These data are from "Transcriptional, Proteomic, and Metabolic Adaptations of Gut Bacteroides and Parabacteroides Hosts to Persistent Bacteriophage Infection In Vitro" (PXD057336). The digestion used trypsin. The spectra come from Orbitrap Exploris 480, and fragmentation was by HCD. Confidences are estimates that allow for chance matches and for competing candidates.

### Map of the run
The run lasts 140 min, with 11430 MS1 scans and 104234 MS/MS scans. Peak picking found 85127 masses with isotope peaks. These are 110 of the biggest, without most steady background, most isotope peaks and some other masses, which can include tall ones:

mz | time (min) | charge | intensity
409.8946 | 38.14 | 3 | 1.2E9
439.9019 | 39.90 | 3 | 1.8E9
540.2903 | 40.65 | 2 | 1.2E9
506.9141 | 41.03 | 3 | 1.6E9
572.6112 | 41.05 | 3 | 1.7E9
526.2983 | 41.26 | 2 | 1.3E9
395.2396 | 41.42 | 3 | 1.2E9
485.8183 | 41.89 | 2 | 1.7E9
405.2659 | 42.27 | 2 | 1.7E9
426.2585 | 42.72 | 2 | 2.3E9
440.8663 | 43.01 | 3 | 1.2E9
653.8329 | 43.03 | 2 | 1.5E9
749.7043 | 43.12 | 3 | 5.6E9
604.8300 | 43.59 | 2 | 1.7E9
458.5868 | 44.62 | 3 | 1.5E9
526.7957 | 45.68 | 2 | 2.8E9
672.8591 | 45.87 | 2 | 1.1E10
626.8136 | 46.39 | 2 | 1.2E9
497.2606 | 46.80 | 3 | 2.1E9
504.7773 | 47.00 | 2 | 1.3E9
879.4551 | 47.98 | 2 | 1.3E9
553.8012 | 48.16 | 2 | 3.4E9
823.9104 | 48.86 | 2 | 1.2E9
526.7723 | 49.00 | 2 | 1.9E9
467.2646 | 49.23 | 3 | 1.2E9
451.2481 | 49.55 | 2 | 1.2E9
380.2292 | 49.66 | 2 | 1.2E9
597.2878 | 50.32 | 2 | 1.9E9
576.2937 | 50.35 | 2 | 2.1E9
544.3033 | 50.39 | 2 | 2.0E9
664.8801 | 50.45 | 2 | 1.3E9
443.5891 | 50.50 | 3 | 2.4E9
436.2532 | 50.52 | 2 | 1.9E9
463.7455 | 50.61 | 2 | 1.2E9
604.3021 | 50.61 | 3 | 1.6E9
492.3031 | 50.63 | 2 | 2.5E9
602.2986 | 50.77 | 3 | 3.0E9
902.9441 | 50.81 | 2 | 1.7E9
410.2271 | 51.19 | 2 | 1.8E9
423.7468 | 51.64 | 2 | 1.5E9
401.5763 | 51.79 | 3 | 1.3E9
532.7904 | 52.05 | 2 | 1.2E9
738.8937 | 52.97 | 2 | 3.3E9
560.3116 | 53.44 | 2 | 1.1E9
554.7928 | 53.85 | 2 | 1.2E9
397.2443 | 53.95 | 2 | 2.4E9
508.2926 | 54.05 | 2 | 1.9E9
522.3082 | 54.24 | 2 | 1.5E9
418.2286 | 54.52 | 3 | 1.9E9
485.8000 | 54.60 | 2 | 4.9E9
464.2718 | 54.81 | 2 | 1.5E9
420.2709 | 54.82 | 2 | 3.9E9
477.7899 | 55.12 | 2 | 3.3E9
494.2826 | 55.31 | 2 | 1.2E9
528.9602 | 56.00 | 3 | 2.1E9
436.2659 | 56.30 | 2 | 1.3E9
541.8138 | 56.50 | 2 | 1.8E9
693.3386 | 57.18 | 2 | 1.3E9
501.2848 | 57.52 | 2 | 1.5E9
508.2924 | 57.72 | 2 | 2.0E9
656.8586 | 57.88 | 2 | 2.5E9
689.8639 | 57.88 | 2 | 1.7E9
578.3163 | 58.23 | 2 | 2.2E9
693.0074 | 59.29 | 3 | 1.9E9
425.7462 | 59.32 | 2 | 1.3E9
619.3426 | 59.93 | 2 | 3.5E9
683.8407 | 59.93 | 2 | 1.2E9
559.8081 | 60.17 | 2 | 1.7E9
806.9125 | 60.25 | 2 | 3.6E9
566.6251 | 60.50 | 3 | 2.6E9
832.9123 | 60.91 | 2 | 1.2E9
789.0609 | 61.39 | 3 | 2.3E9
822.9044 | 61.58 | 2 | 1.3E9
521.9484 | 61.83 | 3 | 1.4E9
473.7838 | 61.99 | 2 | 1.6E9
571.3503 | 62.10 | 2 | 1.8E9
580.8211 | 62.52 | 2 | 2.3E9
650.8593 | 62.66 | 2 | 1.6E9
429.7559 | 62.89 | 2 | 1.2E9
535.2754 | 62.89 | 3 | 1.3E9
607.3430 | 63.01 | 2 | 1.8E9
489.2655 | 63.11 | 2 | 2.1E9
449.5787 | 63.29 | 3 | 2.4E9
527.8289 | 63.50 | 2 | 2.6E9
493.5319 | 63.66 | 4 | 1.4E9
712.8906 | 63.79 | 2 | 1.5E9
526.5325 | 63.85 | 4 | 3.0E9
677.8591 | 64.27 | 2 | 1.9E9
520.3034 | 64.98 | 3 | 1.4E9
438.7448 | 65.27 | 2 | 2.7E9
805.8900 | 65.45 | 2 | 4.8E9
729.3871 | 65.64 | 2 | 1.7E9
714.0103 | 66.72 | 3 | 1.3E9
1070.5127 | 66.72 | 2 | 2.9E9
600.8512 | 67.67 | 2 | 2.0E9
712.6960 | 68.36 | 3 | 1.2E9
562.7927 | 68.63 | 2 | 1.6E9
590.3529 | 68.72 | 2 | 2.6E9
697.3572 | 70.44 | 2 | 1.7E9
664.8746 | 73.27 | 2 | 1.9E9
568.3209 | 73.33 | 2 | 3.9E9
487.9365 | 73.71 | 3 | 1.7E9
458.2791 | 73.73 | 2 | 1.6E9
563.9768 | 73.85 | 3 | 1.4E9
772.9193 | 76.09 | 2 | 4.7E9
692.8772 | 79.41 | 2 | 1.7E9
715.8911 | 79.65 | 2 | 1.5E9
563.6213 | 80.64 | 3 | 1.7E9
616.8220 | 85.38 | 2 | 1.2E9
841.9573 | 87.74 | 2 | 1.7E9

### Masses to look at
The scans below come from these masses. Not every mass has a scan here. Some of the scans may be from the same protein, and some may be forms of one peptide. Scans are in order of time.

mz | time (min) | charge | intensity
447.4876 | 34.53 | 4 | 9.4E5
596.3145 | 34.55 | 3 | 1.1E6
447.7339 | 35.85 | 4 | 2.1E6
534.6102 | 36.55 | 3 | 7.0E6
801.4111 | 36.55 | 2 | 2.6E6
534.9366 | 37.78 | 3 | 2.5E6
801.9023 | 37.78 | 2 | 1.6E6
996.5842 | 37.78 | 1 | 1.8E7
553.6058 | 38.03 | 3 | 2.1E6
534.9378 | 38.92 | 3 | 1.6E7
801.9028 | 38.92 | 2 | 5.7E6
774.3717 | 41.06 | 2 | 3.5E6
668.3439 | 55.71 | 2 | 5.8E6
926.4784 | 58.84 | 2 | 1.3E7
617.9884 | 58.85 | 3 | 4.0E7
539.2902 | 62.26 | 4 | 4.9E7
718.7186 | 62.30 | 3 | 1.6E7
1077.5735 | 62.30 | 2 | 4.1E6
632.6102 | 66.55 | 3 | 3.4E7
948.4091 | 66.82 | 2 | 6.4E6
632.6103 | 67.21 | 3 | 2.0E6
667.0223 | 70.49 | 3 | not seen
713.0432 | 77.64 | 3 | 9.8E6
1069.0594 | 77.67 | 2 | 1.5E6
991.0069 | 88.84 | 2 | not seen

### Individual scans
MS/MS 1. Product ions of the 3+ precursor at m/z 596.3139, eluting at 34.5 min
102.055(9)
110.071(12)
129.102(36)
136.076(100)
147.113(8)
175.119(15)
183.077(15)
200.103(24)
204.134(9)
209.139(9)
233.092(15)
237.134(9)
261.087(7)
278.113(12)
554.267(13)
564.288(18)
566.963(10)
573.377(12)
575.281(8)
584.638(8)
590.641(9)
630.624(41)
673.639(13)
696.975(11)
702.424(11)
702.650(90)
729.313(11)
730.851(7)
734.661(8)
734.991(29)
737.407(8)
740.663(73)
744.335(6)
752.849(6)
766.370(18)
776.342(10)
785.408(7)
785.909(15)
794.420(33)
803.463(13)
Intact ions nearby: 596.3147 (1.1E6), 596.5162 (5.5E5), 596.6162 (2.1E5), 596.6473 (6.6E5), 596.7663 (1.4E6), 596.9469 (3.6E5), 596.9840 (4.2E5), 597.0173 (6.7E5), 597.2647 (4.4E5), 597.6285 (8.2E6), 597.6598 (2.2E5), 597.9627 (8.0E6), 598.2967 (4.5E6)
Best candidate: AQNGKEINETELQKGK
Estimated probability: 90%
Source protein: Putative carbohydrate metabolism domain-containing protein (DWX27_18910, A0A3E4KZG6, Bacteroides intestinalis)
Marked peaks: y1-H2O (129.10), y14(2+) (794.42), b2 (200.10), b2-NH3 (183.08), y14-NH3(2+) (785.91), y7 (803.46), y5 (573.38), y6 (702.42), y2 (204.13), imm E (102.06), prec-NH3(3+) (590.64), y1 (147.11), y13(2+) (737.41), y14-H2O(2+) (785.41)

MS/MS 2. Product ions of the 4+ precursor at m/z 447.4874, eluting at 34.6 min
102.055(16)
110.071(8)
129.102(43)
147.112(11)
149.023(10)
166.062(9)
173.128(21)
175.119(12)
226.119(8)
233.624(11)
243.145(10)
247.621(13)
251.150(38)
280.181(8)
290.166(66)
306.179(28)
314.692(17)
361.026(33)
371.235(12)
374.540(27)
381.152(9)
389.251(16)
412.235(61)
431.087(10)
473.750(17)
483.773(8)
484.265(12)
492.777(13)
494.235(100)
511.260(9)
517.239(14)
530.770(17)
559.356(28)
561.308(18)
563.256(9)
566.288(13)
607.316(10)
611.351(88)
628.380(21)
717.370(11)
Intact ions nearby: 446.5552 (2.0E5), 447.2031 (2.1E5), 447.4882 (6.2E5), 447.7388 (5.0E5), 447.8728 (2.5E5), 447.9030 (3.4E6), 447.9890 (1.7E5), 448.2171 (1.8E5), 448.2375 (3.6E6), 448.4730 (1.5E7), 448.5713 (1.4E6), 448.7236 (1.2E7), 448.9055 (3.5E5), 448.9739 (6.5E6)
Best candidate: AQNGKEINETELQKGK
Estimated probability: 60%
Source protein: Putative carbohydrate metabolism domain-containing protein (DWX27_18910, A0A3E4KZG6, Bacteroides intestinalis), if the peptide is right
Marked peaks: y1-H2O (129.10), imm E (102.06), y1 (147.11)

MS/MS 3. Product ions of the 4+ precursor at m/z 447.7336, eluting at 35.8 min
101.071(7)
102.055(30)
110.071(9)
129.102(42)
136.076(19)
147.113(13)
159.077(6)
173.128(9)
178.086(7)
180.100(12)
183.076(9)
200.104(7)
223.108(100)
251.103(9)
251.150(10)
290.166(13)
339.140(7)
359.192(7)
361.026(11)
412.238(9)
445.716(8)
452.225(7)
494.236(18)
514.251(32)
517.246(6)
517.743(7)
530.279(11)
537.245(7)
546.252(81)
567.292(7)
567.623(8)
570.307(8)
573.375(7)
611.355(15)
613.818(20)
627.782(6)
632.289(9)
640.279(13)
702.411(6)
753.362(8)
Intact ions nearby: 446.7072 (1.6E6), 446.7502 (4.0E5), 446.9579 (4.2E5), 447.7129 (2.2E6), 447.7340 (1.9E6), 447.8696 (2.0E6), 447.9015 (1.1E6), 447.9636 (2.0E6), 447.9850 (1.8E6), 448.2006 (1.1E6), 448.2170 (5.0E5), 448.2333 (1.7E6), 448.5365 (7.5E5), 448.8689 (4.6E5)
Against scan 1, the neutral mass is about 0.99 Da heavier. Shared peaks include scan 1's b2, y1, y5 and y6.
Best candidate: AQN[Deamidated]GKEINETELQKGK
Estimated probability: 60%
Not ruled out: AQNGKEIN[Deamidated]ETELQKGK 15%
Source protein: Putative carbohydrate metabolism domain-containing protein (DWX27_18910, A0A3E4KZG6, Bacteroides intestinalis), if the peptide is right
Marked peaks for the leading candidate: y1-H2O (129.10), imm E (102.06), y1 (147.11), y14(3+) (530.28), b2-NH3 (183.08), b2 (200.10), imm Q (101.07), y5 (573.38), y6 (702.41)

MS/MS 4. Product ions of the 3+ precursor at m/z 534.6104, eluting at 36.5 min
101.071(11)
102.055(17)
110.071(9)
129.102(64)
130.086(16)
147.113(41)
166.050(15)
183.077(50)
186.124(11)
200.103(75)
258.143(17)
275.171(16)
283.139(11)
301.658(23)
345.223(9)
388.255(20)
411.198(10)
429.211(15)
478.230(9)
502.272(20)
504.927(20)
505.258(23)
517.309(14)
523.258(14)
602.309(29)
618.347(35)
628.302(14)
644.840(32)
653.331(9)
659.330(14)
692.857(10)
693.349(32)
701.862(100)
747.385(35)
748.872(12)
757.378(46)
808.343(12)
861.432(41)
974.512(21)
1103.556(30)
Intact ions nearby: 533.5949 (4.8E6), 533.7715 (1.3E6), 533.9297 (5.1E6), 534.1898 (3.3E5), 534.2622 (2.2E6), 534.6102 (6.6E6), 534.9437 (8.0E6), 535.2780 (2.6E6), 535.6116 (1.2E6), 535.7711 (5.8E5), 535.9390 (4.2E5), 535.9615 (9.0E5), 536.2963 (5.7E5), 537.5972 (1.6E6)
Compared with scan 1, the neutral mass is about 185.11 Da lighter. Shared peaks include that scan's b2 and y1. Shifted by that mass, divided by the ion's charge: that scan's y7 to 618.35 (y5 here), y13(2+) to 644.84 (y11(2+) here), y14(2+) to 701.86 (y12(2+) here).
Best candidate: AQNGKEINETELQK
Estimated probability: 99%
Source protein: Putative carbohydrate metabolism domain-containing protein (DWX27_18910, A0A3E4KZG6, Bacteroides intestinalis)
Marked peaks: y12(2+) (701.86), b2 (200.10), y1-H2O (129.10), b2-NH3 (183.08), y13-NH3(2+) (757.38), y7 (861.43), y1 (147.11), y5 (618.35), y6 (747.39), y12-NH3(2+) (693.35), y11(2+) (644.84), y9 (1103.56), y8 (974.51), y3 (388.26), imm E (102.06), y2-NH3 (258.14), y1-NH3 (130.09), y2 (275.17), NGKE internal (429.21), b6 (628.30), GK internal (186.12), imm Q (101.07), y12-H2O(2+) (692.86)
Probably mixed in: VSVHTQSNSGPC[Carbamidomethyl]VAR [z=3] - y3 (345.22), y4 (505.26), y5 (602.31), y6 (659.33)

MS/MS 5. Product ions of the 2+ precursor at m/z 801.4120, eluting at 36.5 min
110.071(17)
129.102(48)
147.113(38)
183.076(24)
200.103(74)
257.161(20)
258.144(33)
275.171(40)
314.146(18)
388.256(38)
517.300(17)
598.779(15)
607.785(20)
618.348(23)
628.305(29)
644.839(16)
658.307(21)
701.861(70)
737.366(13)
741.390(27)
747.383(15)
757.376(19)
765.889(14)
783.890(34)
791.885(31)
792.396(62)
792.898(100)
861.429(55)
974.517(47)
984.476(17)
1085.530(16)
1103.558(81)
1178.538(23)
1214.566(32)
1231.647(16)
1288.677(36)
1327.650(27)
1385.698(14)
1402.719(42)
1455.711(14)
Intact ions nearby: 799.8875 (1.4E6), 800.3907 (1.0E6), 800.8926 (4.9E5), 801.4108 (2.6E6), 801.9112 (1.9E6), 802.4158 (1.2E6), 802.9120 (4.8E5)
Same neutral mass as scan 4, in a different charge state and at about the same time. Recurring here: scan 4's y3, y5, y6, y7, y8, y9, y11(2+) and y12(2+).
Best candidate: AQNGKEINETELQK
Estimated probability: 99%
Source protein: Putative carbohydrate metabolism domain-containing protein (DWX27_18910, A0A3E4KZG6, Bacteroides intestinalis)
Marked peaks: prec-NH3(2+) (792.90), y9 (1103.56), b2 (200.10), y12(2+) (701.86), y7 (861.43), y1-H2O (129.10), y8 (974.52), y12 (1402.72), y2 (275.17), y3 (388.26), y1 (147.11), y11 (1288.68), y2-NH3 (258.14), b11 (1214.57), b6 (628.31), b7 (741.39), b12 (1327.65), b2-NH3 (183.08), y5 (618.35), y2-H2O (257.16), b11(2+) (607.79), y13-NH3(2+) (757.38), b3 (314.15), b9 (984.48), y4 (517.30), b10 (1085.53), y10 (1231.65), y11(2+) (644.84), y6 (747.38), b11-H2O(2+) (598.78), b13 (1455.71), y12-NH3 (1385.70), y13(2+) (765.89)

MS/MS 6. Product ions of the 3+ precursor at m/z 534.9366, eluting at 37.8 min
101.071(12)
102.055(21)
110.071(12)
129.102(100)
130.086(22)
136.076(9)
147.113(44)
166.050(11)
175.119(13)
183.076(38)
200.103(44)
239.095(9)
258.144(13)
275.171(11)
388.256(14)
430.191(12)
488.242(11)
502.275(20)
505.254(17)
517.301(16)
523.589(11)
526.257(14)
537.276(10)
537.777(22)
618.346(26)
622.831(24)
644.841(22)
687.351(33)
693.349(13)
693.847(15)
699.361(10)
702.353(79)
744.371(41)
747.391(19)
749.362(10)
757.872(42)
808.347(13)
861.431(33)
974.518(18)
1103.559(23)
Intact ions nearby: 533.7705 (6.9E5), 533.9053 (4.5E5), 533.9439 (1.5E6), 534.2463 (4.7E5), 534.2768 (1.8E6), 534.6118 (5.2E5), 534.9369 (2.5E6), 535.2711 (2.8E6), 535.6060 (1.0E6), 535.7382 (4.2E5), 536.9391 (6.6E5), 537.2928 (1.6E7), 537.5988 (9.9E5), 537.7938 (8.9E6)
Relative to scan 5, the neutral mass is about 0.98 Da heavier. The peaks in common include that scan's y3, y4, y5, y6, y7, y8, y9 and y11(2+). Shifted by that mass, divided by the ion's charge: scan 5's y12(2+) to 702.35.
Best candidate: AQN[Deamidated]GKEINETELQK
Estimated probability: 99%
Source protein: Putative carbohydrate metabolism domain-containing protein (DWX27_18910, A0A3E4KZG6, Bacteroides intestinalis)
Marked peaks: y1-H2O (129.10), y12(2+) (702.35), y1 (147.11), b2 (200.10), y13-NH3(2+) (757.87), b2-NH3 (183.08), y7 (861.43), y5 (618.35), y9 (1103.56), y11(2+) (644.84), y1-NH3 (130.09), imm E (102.06), y6 (747.39), y8 (974.52), y4 (517.30), y12-NH3(2+) (693.85), y3 (388.26), y2-NH3 (258.14), y12-H2O(2+) (693.35), imm Q (101.07), N[Deamidated]GKE internal (430.19), y2 (275.17)

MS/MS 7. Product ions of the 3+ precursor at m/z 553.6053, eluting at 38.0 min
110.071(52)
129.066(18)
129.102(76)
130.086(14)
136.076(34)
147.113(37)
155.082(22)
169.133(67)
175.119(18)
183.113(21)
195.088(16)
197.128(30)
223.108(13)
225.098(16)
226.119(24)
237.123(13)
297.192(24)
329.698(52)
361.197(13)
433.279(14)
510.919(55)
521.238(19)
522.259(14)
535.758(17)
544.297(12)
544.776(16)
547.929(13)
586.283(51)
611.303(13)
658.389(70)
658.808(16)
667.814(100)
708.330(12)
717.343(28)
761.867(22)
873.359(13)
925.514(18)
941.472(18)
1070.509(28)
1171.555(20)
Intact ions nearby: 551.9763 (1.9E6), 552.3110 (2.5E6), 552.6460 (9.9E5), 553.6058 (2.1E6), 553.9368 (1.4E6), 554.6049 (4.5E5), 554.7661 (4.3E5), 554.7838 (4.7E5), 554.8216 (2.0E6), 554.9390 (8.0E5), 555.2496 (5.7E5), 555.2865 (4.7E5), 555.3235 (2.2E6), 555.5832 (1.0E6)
Best candidate: AGPVYTEN[Ammonia-loss]GEPQTGKK
Estimated probability: 70%
Source protein: Putative carbohydrate metabolism domain-containing protein (DWX27_18910, A0A3E4KZG6, Bacteroides intestinalis), if the peptide is right
Marked peaks: y12(2+) (667.81), y1-H2O (129.10), y6 (658.39), PV-CO internal (169.13), y14(3+) (510.92), y6(2+) (329.70), y11(2+) (586.28), y1 (147.11), imm Y (136.08), PV internal (197.13), y13(2+) (717.34), y10 (1070.51), b3 (226.12), GP internal (155.08), y11 (1171.56), y9 (941.47), b2 (129.07), y10(2+) (535.76), y12-H2O(2+) (658.81), y4 (433.28), y1-NH3 (130.09), prec-NH3(3+) (547.93)

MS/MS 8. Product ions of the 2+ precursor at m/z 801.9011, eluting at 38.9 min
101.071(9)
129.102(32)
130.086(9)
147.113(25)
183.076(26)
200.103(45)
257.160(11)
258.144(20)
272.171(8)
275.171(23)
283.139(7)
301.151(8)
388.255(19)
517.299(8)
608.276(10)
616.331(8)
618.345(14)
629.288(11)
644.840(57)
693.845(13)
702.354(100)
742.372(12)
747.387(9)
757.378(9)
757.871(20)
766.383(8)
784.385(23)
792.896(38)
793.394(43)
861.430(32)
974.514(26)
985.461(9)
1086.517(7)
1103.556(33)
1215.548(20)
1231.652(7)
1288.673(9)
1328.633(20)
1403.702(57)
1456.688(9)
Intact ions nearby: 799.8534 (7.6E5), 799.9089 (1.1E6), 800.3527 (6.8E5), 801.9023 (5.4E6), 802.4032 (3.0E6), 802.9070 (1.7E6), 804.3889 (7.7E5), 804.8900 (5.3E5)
The same neutral mass as scan 6, in a different charge state. Recurring here: that scan's y4, y5, y6, y7, y8, y9, y11(2+) and y12(2+).
Best candidate: AQN[Deamidated]GKEINETELQK
Estimated probability: 99%
Source protein: Putative carbohydrate metabolism domain-containing protein (DWX27_18910, A0A3E4KZG6, Bacteroides intestinalis)
Marked peaks: y12(2+) (702.35), y12 (1403.70), y11(2+) (644.84), b2 (200.10), prec-NH3(2+) (793.39), prec-H2O(2+) (792.90), y9 (1103.56), y7 (861.43), y1-H2O (129.10), y8 (974.51), b2-NH3 (183.08), y1 (147.11), y2 (275.17), y13-NH3(2+) (757.87), b12 (1328.63), y2-NH3 (258.14), b11 (1215.55), y3 (388.26), y5 (618.35), y12-NH3(2+) (693.85), b7 (742.37), y2-H2O (257.16), b6 (629.29), b11(2+) (608.28), b13 (1456.69), y13-H2O(2+) (757.38), y6 (747.39), y1-NH3 (130.09), y11 (1288.67), imm Q (101.07), b9 (985.46), N[Deamidated]GK internal (301.15), y13(2+) (766.38), y4 (517.30), y10(2+) (616.33), y10 (1231.65)

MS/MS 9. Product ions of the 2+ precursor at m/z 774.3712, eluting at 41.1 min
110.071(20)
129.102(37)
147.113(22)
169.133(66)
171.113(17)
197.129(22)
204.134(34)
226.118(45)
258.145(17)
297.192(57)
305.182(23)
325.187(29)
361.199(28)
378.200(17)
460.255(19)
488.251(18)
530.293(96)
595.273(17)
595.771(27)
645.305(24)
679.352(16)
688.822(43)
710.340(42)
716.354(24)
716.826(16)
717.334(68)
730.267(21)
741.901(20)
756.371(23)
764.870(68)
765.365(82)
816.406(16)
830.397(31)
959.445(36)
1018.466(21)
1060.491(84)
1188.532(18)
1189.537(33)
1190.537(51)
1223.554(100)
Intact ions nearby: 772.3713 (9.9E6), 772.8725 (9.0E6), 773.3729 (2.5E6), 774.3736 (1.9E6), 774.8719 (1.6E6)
Best candidate: AGPVYTENGEPQTGK
Estimated probability: 99%
Source protein: Putative carbohydrate metabolism domain-containing protein (DWX27_18910, A0A3E4KZG6, Bacteroides intestinalis)
Marked peaks: y11 (1223.55), y5 (530.29), y10 (1060.49), prec-H2O(2+) (765.37), PV-CO internal (169.13), a4 (297.19), b3 (226.12), y13(2+) (710.34), y1-H2O (129.10), y9 (959.45), y2 (204.13), y8 (830.40), b4 (325.19), y7 (716.35), y3 (305.18), y1 (147.11), PV internal (197.13), a5 (460.26), b5 (488.25)

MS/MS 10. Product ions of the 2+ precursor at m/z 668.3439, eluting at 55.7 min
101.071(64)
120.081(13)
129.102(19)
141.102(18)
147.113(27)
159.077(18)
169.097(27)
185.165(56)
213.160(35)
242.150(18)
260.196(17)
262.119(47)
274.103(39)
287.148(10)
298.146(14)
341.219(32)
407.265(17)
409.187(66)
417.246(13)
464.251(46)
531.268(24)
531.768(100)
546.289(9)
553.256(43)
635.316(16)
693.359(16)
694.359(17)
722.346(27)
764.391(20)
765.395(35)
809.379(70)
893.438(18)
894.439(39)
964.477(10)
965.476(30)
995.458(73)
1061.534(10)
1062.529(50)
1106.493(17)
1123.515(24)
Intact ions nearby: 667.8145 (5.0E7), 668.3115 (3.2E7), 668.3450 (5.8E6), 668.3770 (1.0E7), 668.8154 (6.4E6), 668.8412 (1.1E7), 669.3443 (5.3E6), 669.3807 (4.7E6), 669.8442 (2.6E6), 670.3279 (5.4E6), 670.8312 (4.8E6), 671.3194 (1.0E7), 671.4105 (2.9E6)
Best candidate: VLQWSSGNPGYK
Estimated probability: 90%
Source protein: Putative carbohydrate metabolism domain-containing protein (DWX27_18910, A0A3E4KZG6, Bacteroides intestinalis)
Marked peaks: y9 (995.46), y8 (809.38), imm Q (101.07), a2 (185.17), y4 (464.25), y10-H2O(2+) (553.26), b2 (213.16), b3 (341.22), y7 (722.35), y1 (147.11), y10 (1123.52), y1-H2O (129.10), y10-NH3 (1106.49), y6 (635.32)
Probably mixed in: TGDPAEAFEAAQK [z=2] - b2 (159.08), b3 (274.10), y4 (417.25), y5 (546.29), y6 (693.36), y7 (764.39), y8 (893.44), y9 (964.48)

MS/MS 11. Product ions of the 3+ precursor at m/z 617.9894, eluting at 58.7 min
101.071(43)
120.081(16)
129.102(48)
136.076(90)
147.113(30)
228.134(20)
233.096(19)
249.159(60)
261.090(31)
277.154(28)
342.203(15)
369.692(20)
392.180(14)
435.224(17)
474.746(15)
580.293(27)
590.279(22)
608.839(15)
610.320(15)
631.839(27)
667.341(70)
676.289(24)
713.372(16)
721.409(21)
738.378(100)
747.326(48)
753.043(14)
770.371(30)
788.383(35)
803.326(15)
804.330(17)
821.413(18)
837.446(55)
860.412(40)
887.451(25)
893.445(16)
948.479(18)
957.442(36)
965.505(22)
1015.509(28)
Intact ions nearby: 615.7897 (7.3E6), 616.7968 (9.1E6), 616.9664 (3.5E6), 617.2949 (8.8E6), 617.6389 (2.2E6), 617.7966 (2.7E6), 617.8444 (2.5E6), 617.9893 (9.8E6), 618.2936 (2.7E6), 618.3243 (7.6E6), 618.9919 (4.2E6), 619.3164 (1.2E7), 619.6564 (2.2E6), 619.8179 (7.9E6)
Best candidate: LPTDYPTVQVAGGYKDK
Estimated probability: 99%
Source protein: Putative carbohydrate metabolism domain-containing protein (DWX27_18910, A0A3E4KZG6, Bacteroides intestinalis)
Marked peaks: y7 (738.38), imm Y (136.08), y6 (667.34), y8 (837.45), y1-H2O (129.10), imm Q (101.07), b7 (788.38), y1 (147.11), b7-H2O (770.37), y4(2+) (277.15), b9 (1015.51), y16(3+) (580.29), y12(2+) (631.84), b8 (887.45), y9 (965.51), b5 (590.28), VQ internal (228.13), y7(2+) (369.69), y15(2+) (821.41), y9-NH3 (948.48), y13(2+) (713.37), y9-NH3(2+) (474.75), y5 (610.32)

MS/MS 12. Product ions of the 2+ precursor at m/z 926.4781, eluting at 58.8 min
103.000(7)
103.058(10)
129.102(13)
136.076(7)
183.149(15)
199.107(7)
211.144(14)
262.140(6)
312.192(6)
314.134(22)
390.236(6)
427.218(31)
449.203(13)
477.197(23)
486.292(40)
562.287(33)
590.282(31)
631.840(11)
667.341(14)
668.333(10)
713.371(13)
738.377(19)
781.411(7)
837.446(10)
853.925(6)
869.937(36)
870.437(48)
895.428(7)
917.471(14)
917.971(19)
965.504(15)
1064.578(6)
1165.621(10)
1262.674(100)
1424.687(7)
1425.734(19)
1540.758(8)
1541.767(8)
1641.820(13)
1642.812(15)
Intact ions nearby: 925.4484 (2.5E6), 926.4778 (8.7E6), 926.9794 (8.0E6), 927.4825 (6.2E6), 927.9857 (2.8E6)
The same neutral mass as scan 11, at another charge and at about the same time. The peaks in common include that scan's b5, y6, y7, y8, y9, y12(2+) and y13(2+).
Best candidate: LPTDYPTVQVAGGYKDK
Estimated probability: 99%
Source protein: Putative carbohydrate metabolism domain-containing protein (DWX27_18910, A0A3E4KZG6, Bacteroides intestinalis)
Marked peaks: y12 (1262.67), y16(2+) 13C (870.44), y16(2+) (869.94), a5 (562.29), b5 (590.28), b4 (427.22), PTDY internal (477.20), PTD internal (314.13), prec-NH3(2+) (917.97), y7 (738.38), y13 (1425.73), y15 13C (1642.81), y9 (965.50), a2 (183.15), y6 (667.34), prec-H2O(2+) (917.47), b2 (211.14), y1-H2O (129.10), y15 (1641.82), y13(2+) (713.37), y12(2+) (631.84), y8 (837.45), y11 (1165.62), y14 13C (1541.77), y14 (1540.76), imm Y (136.08), PT internal (199.11), y2 (262.14), y10 (1064.58), y3 (390.24), b3 (312.19)

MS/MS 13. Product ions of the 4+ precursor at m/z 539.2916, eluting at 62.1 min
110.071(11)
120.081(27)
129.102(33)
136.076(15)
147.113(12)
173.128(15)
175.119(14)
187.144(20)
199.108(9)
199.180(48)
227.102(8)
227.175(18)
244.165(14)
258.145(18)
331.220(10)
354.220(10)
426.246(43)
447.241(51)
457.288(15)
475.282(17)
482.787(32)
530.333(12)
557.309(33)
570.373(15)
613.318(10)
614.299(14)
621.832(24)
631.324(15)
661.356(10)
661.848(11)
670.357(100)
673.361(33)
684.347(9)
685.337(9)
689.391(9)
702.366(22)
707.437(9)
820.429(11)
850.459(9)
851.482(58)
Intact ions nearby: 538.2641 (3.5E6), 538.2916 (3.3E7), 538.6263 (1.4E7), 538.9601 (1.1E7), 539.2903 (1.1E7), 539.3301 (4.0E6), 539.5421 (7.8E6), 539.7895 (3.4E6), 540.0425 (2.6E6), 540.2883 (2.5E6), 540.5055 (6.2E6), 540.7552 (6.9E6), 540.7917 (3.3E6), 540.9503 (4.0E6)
Best candidate: QQLNFALPEGASIKPNDRR
Estimated probability: 90%
Source protein: Putative carbohydrate metabolism domain-containing protein (DWX27_18910, A0A3E4KZG6, Bacteroides intestinalis)
Marked peaks: y12(2+) (670.36), y12(3+) (447.24), y10(2+) (557.31), imm F (120.08), y11(2+) (621.83), b5 (631.32), y1 (175.12), b5-NH3 (614.30), y12-NH3(2+) (661.85), y2 (331.22), y12-H2O(2+) (661.36), b6-H2O (684.35), PE-CO internal (199.11), PE internal (227.10)

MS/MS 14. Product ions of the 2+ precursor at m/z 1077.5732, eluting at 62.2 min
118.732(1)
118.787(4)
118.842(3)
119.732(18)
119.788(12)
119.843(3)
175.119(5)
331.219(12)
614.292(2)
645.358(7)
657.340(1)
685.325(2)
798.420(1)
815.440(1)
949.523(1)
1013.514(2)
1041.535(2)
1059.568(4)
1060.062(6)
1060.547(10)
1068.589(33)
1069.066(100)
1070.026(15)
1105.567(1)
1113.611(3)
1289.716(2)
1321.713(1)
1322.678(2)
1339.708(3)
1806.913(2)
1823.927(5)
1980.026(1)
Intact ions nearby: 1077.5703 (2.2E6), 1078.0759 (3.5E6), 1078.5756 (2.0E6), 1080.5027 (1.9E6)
Best candidate: QQLNFALPEGASIKPNDRR
Estimated probability: 90%
Source protein: Putative carbohydrate metabolism domain-containing protein (DWX27_18910, A0A3E4KZG6, Bacteroides intestinalis)
Marked peaks: prec-NH3(2+) (1069.07), y2 (331.22), y1 (175.12), b17 (1823.93), y10 (1113.61), y12 (1339.71), y12-NH3 (1322.68), b5-NH3 (614.29), b9 (1041.54), b6-NH3 (685.33), b17-NH3 (1806.91), b7 (815.44), y5 (657.34), b18 (1980.03), b7-NH3 (798.42), y17(2+) (949.52)

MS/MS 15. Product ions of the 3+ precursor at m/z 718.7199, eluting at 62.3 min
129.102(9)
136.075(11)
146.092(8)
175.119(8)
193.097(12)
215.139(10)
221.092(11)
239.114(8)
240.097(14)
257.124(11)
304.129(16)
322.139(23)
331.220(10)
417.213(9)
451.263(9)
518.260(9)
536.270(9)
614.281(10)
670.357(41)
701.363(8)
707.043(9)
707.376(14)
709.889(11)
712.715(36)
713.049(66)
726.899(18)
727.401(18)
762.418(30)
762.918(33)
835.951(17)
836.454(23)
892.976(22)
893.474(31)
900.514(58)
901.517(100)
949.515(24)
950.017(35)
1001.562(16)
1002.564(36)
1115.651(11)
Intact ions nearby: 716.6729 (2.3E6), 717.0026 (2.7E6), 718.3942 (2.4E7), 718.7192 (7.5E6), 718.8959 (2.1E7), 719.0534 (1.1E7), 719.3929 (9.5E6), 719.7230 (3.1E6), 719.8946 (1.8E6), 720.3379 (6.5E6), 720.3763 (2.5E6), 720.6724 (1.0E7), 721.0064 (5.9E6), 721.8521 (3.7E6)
The same neutral mass as scan 13, in a different charge state and at about the same time. Shared peaks include that scan's y1, y2 and y12(2+).
Best candidate: QQLNFALPEGASIKPNDRR
Estimated probability: 90%
Source protein: Putative carbohydrate metabolism domain-containing protein (DWX27_18910, A0A3E4KZG6, Bacteroides intestinalis)
Marked peaks: prec-NH3(3+) (713.05), y12(2+) (670.36), prec-H2O(3+) (712.72), y17(2+) 13C (950.02), y14(2+) 13C (762.92), y16(2+) 13C (893.47), y14(2+) (762.42), y17(2+) (949.52), y15(2+) 13C (836.45), y16(2+) (892.98), y13(2+) 13C (727.40), y13(2+) (726.90), y15(2+) (835.95), b2-NH3 (240.10), b2 (257.12), y2 (331.22), y1 (175.12), b2-H2O (239.11)
Probably mixed in: GYTLTPAQTATALK [z=2] - b2 (221.09), b3 (322.14), b5 (536.27), y9 (900.51), y10 (1001.56)

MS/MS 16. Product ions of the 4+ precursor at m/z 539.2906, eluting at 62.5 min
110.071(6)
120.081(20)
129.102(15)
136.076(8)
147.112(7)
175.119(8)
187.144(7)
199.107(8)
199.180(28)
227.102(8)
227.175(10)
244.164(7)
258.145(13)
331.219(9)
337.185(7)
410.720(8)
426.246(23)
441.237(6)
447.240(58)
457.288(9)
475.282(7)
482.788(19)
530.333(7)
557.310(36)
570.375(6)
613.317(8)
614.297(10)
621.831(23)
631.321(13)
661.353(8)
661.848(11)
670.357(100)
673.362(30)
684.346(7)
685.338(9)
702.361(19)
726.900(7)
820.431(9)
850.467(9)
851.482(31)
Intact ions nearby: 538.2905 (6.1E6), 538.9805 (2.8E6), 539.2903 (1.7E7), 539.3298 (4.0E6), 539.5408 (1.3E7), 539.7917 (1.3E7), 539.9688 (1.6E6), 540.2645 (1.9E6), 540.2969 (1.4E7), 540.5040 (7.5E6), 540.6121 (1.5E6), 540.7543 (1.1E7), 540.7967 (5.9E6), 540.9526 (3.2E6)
Same precursor as scan 13 and at about the same time. The peaks in common include that scan's b5, y1, y2, y10(2+), y11(2+), y12(2+) and y12(3+).
Best candidate: QQLNFALPEGASIKPNDRR
Estimated probability: 90%
Source protein: Putative carbohydrate metabolism domain-containing protein (DWX27_18910, A0A3E4KZG6, Bacteroides intestinalis)
Marked peaks: y12(2+) (670.36), y12(3+) (447.24), y10(2+) (557.31), y11(2+) (621.83), imm F (120.08), b6 (702.36), b5 (631.32), y12-NH3(2+) (661.85), b5-NH3 (614.30), y2 (331.22), y1 (175.12), y12-H2O(2+) (661.35), PE internal (227.10), PE-CO internal (199.11), b6-H2O (684.35), y13(2+) (726.90)

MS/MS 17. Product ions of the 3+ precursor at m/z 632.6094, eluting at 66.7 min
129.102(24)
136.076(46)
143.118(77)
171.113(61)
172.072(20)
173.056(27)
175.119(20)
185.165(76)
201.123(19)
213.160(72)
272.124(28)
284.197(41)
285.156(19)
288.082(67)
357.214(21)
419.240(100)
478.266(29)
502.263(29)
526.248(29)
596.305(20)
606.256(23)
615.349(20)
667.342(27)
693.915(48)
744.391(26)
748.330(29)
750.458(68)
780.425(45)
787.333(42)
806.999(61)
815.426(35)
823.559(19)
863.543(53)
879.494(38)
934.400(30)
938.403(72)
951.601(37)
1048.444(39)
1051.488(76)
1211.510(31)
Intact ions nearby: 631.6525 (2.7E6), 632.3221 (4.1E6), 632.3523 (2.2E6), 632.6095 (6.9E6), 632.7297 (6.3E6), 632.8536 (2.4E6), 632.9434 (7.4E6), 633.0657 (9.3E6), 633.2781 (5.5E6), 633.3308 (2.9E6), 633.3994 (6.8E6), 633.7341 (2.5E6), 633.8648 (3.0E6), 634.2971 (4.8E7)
Best candidate: DGDIGNIYNFSEGDHSR
Estimated probability: 99%
Source protein: Putative carbohydrate metabolism domain-containing protein (DWX27_18910, A0A3E4KZG6, Bacteroides intestinalis)
Marked peaks: b3 (288.08), imm Y (136.08), y7 (787.33), y9 (1048.44), y10 (1211.51), y8 (934.40), y13(2+) (748.33), b2 (173.06), y10(2+) (606.26), y1 (175.12), IGN internal (285.16)
Probably mixed in: GIM[Oxidation]MAELPTER [z=2] - b2 (171.11), y4 (502.26), y5 (615.35), y6 (744.39), y7 (815.43)

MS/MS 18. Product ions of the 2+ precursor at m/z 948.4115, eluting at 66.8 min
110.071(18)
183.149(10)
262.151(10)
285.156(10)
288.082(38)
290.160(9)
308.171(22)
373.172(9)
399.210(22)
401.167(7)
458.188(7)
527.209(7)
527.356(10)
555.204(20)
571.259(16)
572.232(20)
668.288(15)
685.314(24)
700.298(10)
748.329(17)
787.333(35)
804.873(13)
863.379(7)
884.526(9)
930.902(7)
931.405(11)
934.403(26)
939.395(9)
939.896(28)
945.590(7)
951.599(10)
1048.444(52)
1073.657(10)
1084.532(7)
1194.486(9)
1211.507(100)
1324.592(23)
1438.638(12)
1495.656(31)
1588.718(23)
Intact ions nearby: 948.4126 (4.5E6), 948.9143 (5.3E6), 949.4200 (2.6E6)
Same neutral mass as scan 17, in a different charge state and at about the same time. The peaks in common include that scan's b3, y7, y8, y9, y10 and y13(2+).
Best candidate: DGDIGNIYNFSEGDHSR
Estimated probability: 99%
Source protein: Putative carbohydrate metabolism domain-containing protein (DWX27_18910, A0A3E4KZG6, Bacteroides intestinalis)
Marked peaks: y10 (1211.51), y9 (1048.44), b3 (288.08), y7 (787.33), y13 (1495.66), prec-NH3(2+) (939.90), y8 (934.40), b7 (685.31), y11 (1324.59), y3 (399.21), b6-NH3 (555.20), b6 (572.23), imm H (110.07), y13(2+) (748.33), y5 (571.26), b7-NH3 (668.29), y14(2+) (804.87), y12 (1438.64), IGN internal (285.16), y2 (262.15), y6 (700.30), y10-NH3 (1194.49), a4 (373.17), b5 (458.19), b4 (401.17)

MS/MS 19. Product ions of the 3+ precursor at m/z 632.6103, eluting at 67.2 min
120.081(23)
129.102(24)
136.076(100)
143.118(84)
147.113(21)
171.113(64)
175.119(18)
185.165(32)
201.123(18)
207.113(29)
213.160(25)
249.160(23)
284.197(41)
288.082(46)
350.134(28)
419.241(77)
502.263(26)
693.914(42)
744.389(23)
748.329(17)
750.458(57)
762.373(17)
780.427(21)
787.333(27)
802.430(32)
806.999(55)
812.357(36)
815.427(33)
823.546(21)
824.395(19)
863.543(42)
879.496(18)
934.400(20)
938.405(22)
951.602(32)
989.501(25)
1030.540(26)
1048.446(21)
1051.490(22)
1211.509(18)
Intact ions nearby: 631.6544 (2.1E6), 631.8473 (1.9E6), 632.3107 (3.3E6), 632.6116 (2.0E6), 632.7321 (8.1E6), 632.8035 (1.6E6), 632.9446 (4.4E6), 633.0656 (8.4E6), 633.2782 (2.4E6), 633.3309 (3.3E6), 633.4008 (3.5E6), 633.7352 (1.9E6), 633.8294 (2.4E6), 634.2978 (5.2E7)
The same neutral mass as scan 18, at another charge and at about the same time. The peaks in common include scan 18's b3, y7, y8, y9, y10 and y13(2+).
Best candidate: DGDIGNIYNFSEGDHSR
Estimated probability: 90%
Source protein: Putative carbohydrate metabolism domain-containing protein (DWX27_18910, A0A3E4KZG6, Bacteroides intestinalis)
Marked peaks: imm Y (136.08), b3 (288.08), y7 (787.33), imm F (120.08), y9 (1048.45), y8 (934.40), y10 (1211.51), y1 (175.12), y13(2+) (748.33)

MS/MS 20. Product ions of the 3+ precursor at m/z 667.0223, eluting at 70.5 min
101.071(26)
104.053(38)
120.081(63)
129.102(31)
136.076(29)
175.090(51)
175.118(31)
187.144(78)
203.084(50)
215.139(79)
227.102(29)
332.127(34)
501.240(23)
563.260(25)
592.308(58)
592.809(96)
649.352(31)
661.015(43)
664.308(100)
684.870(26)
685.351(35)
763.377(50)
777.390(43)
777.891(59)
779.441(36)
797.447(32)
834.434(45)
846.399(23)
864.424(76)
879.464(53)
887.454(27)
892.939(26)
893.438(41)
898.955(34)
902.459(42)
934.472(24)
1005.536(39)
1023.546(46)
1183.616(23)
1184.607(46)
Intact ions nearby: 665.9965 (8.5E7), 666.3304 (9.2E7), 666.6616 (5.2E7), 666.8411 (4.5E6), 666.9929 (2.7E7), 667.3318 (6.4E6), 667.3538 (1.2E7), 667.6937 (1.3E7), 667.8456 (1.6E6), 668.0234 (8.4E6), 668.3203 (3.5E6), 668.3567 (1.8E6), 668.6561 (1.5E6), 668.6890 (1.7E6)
Best candidate: QQLNFALPEGASIKPNDR selected as M+1
Estimated probability: 45%
Source protein: Putative carbohydrate metabolism domain-containing protein (DWX27_18910, A0A3E4KZG6, Bacteroides intestinalis), if the peptide is right
Marked peaks: y11(2+) 13C (592.81), imm F (120.08), y11(2+) (592.31), b9-H2O (1023.55), prec-NH3(3+) (661.02), y1 (175.12), a1 (101.07), y11 (1183.62), y4 (501.24)

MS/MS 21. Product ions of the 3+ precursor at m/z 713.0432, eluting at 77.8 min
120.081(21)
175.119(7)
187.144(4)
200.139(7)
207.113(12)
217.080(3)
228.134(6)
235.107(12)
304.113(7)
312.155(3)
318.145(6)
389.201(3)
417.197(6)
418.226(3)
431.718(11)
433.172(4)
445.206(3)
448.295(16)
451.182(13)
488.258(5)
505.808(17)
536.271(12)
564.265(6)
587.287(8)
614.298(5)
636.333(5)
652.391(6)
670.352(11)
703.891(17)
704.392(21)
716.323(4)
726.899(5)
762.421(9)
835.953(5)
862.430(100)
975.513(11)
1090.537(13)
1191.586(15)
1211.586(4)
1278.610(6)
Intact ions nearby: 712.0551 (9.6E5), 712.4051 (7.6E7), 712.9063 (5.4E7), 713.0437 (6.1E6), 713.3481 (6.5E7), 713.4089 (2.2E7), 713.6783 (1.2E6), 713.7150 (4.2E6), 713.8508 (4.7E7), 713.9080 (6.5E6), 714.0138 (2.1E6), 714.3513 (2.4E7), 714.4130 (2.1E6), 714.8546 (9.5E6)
Against scan 16, this peptide measures about 17.03 Da lighter. Shared peaks include scan 16's y1, y12(2+) and y13(2+). Shifted by that mass: scan 16's b5 to 614.30.
Best candidate: [Gln->pyro-Glu]-QQLNFALPEGASIKPNDRR
Estimated probability: 90%
Source protein: Putative carbohydrate metabolism domain-containing protein (DWX27_18910, A0A3E4KZG6, Bacteroides intestinalis)
Marked peaks: imm F (120.08), y12(2+) (670.35), y14(2+) (762.42), y1 (175.12), y15(2+) (835.95), y13(2+) (726.90), b5 (614.30)
Probably mixed in: FSTDLPEFAAAEK [z=2] - b2 (235.11), b4 (451.18), b5 (564.27), y6 (636.33), y8 (862.43), y9 (975.51), y10 (1090.54), y11 (1191.59)

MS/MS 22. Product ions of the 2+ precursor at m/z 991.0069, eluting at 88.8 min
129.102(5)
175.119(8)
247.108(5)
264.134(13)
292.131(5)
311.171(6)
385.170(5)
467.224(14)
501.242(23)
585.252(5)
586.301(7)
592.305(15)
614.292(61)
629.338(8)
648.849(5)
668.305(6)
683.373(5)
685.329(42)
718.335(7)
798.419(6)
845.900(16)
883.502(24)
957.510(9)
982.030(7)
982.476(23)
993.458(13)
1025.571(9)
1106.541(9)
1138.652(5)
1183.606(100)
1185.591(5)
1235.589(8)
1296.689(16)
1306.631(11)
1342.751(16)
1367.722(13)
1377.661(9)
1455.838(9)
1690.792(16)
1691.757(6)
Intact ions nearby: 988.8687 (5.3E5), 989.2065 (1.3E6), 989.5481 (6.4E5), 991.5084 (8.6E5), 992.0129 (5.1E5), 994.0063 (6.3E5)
Against scan 21, this peptide measures about 156.11 Da lighter. Recurring here: that scan's b5 and y1. Shifted by that mass, divided by the ion's charge: that scan's y12(2+) to 592.31 (y11(2+) here), y13(2+) to 648.85 (y12(2+) here).
Best candidate: [Gln->pyro-Glu]-QQLNFALPEGASIKPNDR
Estimated probability: 90%
Source protein: Putative carbohydrate metabolism domain-containing protein (DWX27_18910, A0A3E4KZG6, Bacteroides intestinalis)
Marked peaks: y11 (1183.61), b5 (614.29), b6 (685.33), y4 (501.24), y12 (1296.69), y11(2+) (592.31), b4 (467.22), y13 (1367.72), y9 (957.51), y1 (175.12), y5 (629.34), a5 (586.30), b7 (798.42), b6-NH3 (668.31), y12(2+) (648.85)
Probably mixed in: QYPSEAAELFQAAEDNAK [z=2] - b2 (292.13), y7 (718.34), y9 (993.46), y10 (1106.54), y11 (1235.59), y12 (1306.63), y13 (1377.66), y16 (1690.79)

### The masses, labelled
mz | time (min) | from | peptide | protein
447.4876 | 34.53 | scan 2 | AQNGKEINETELQKGK (uncertain) | Putative carbohydrate metabolism domain-containing protein (A0A3E4KZG6), if the peptide is right
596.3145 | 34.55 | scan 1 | AQNGKEINETELQKGK | Putative carbohydrate metabolism domain-containing protein (A0A3E4KZG6)
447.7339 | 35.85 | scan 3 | AQN[Deamidated]GKEINETELQKGK (uncertain) | Putative carbohydrate metabolism domain-containing protein (A0A3E4KZG6), if the peptide is right
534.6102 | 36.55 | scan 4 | AQNGKEINETELQK | Putative carbohydrate metabolism domain-containing protein (A0A3E4KZG6)
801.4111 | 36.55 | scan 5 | AQNGKEINETELQK | Putative carbohydrate metabolism domain-containing protein (A0A3E4KZG6)
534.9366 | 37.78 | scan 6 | AQN[Deamidated]GKEINETELQK | Putative carbohydrate metabolism domain-containing protein (A0A3E4KZG6)
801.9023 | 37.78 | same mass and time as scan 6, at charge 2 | AQN[Deamidated]GKEINETELQK | Putative carbohydrate metabolism domain-containing protein (A0A3E4KZG6)
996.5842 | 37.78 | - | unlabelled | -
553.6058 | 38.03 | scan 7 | AGPVYTEN[Ammonia-loss]GEPQTGKK (uncertain) | Putative carbohydrate metabolism domain-containing protein (A0A3E4KZG6), if the peptide is right
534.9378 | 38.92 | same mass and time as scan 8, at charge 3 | AQN[Deamidated]GKEINETELQK | Putative carbohydrate metabolism domain-containing protein (A0A3E4KZG6)
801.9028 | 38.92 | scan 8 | AQN[Deamidated]GKEINETELQK | Putative carbohydrate metabolism domain-containing protein (A0A3E4KZG6)
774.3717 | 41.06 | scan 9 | AGPVYTENGEPQTGK | Putative carbohydrate metabolism domain-containing protein (A0A3E4KZG6)
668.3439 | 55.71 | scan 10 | VLQWSSGNPGYK | Putative carbohydrate metabolism domain-containing protein (A0A3E4KZG6)
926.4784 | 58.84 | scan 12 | LPTDYPTVQVAGGYKDK | Putative carbohydrate metabolism domain-containing protein (A0A3E4KZG6)
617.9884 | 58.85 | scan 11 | LPTDYPTVQVAGGYKDK | Putative carbohydrate metabolism domain-containing protein (A0A3E4KZG6)
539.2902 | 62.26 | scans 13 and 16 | QQLNFALPEGASIKPNDRR | Putative carbohydrate metabolism domain-containing protein (A0A3E4KZG6)
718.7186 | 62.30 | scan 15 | QQLNFALPEGASIKPNDRR | Putative carbohydrate metabolism domain-containing protein (A0A3E4KZG6)
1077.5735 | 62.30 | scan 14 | QQLNFALPEGASIKPNDRR | Putative carbohydrate metabolism domain-containing protein (A0A3E4KZG6)
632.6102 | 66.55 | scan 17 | DGDIGNIYNFSEGDHSR | Putative carbohydrate metabolism domain-containing protein (A0A3E4KZG6)
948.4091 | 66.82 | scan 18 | DGDIGNIYNFSEGDHSR | Putative carbohydrate metabolism domain-containing protein (A0A3E4KZG6)
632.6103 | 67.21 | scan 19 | DGDIGNIYNFSEGDHSR | Putative carbohydrate metabolism domain-containing protein (A0A3E4KZG6)
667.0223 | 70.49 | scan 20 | QQLNFALPEGASIKPNDR selected as M+1 (only a guess) | Putative carbohydrate metabolism domain-containing protein (A0A3E4KZG6), if the peptide is right
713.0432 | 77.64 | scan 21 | [Gln->pyro-Glu]-QQLNFALPEGASIKPNDRR | Putative carbohydrate metabolism domain-containing protein (A0A3E4KZG6)
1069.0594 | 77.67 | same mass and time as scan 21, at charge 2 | [Gln->pyro-Glu]-QQLNFALPEGASIKPNDRR | Putative carbohydrate metabolism domain-containing protein (A0A3E4KZG6)
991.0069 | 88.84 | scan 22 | [Gln->pyro-Glu]-QQLNFALPEGASIKPNDR | Putative carbohydrate metabolism domain-containing protein (A0A3E4KZG6)

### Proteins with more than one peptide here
- Scans 1, 4, 5, 6, 8, 9, 10, 11, 12, 13, 14, 15, 16, 17, 18, 19, 21 and 22: 8 peptides of Putative carbohydrate metabolism domain-containing protein (DWX27_18910, A0A3E4KZG6, Bacteroides intestinalis). These scans cover residues 64-99, 157-168, 175-191, 255-269 and 326-341 of its 377 residues. Scans 2, 3, 7 and 20 may belong here too.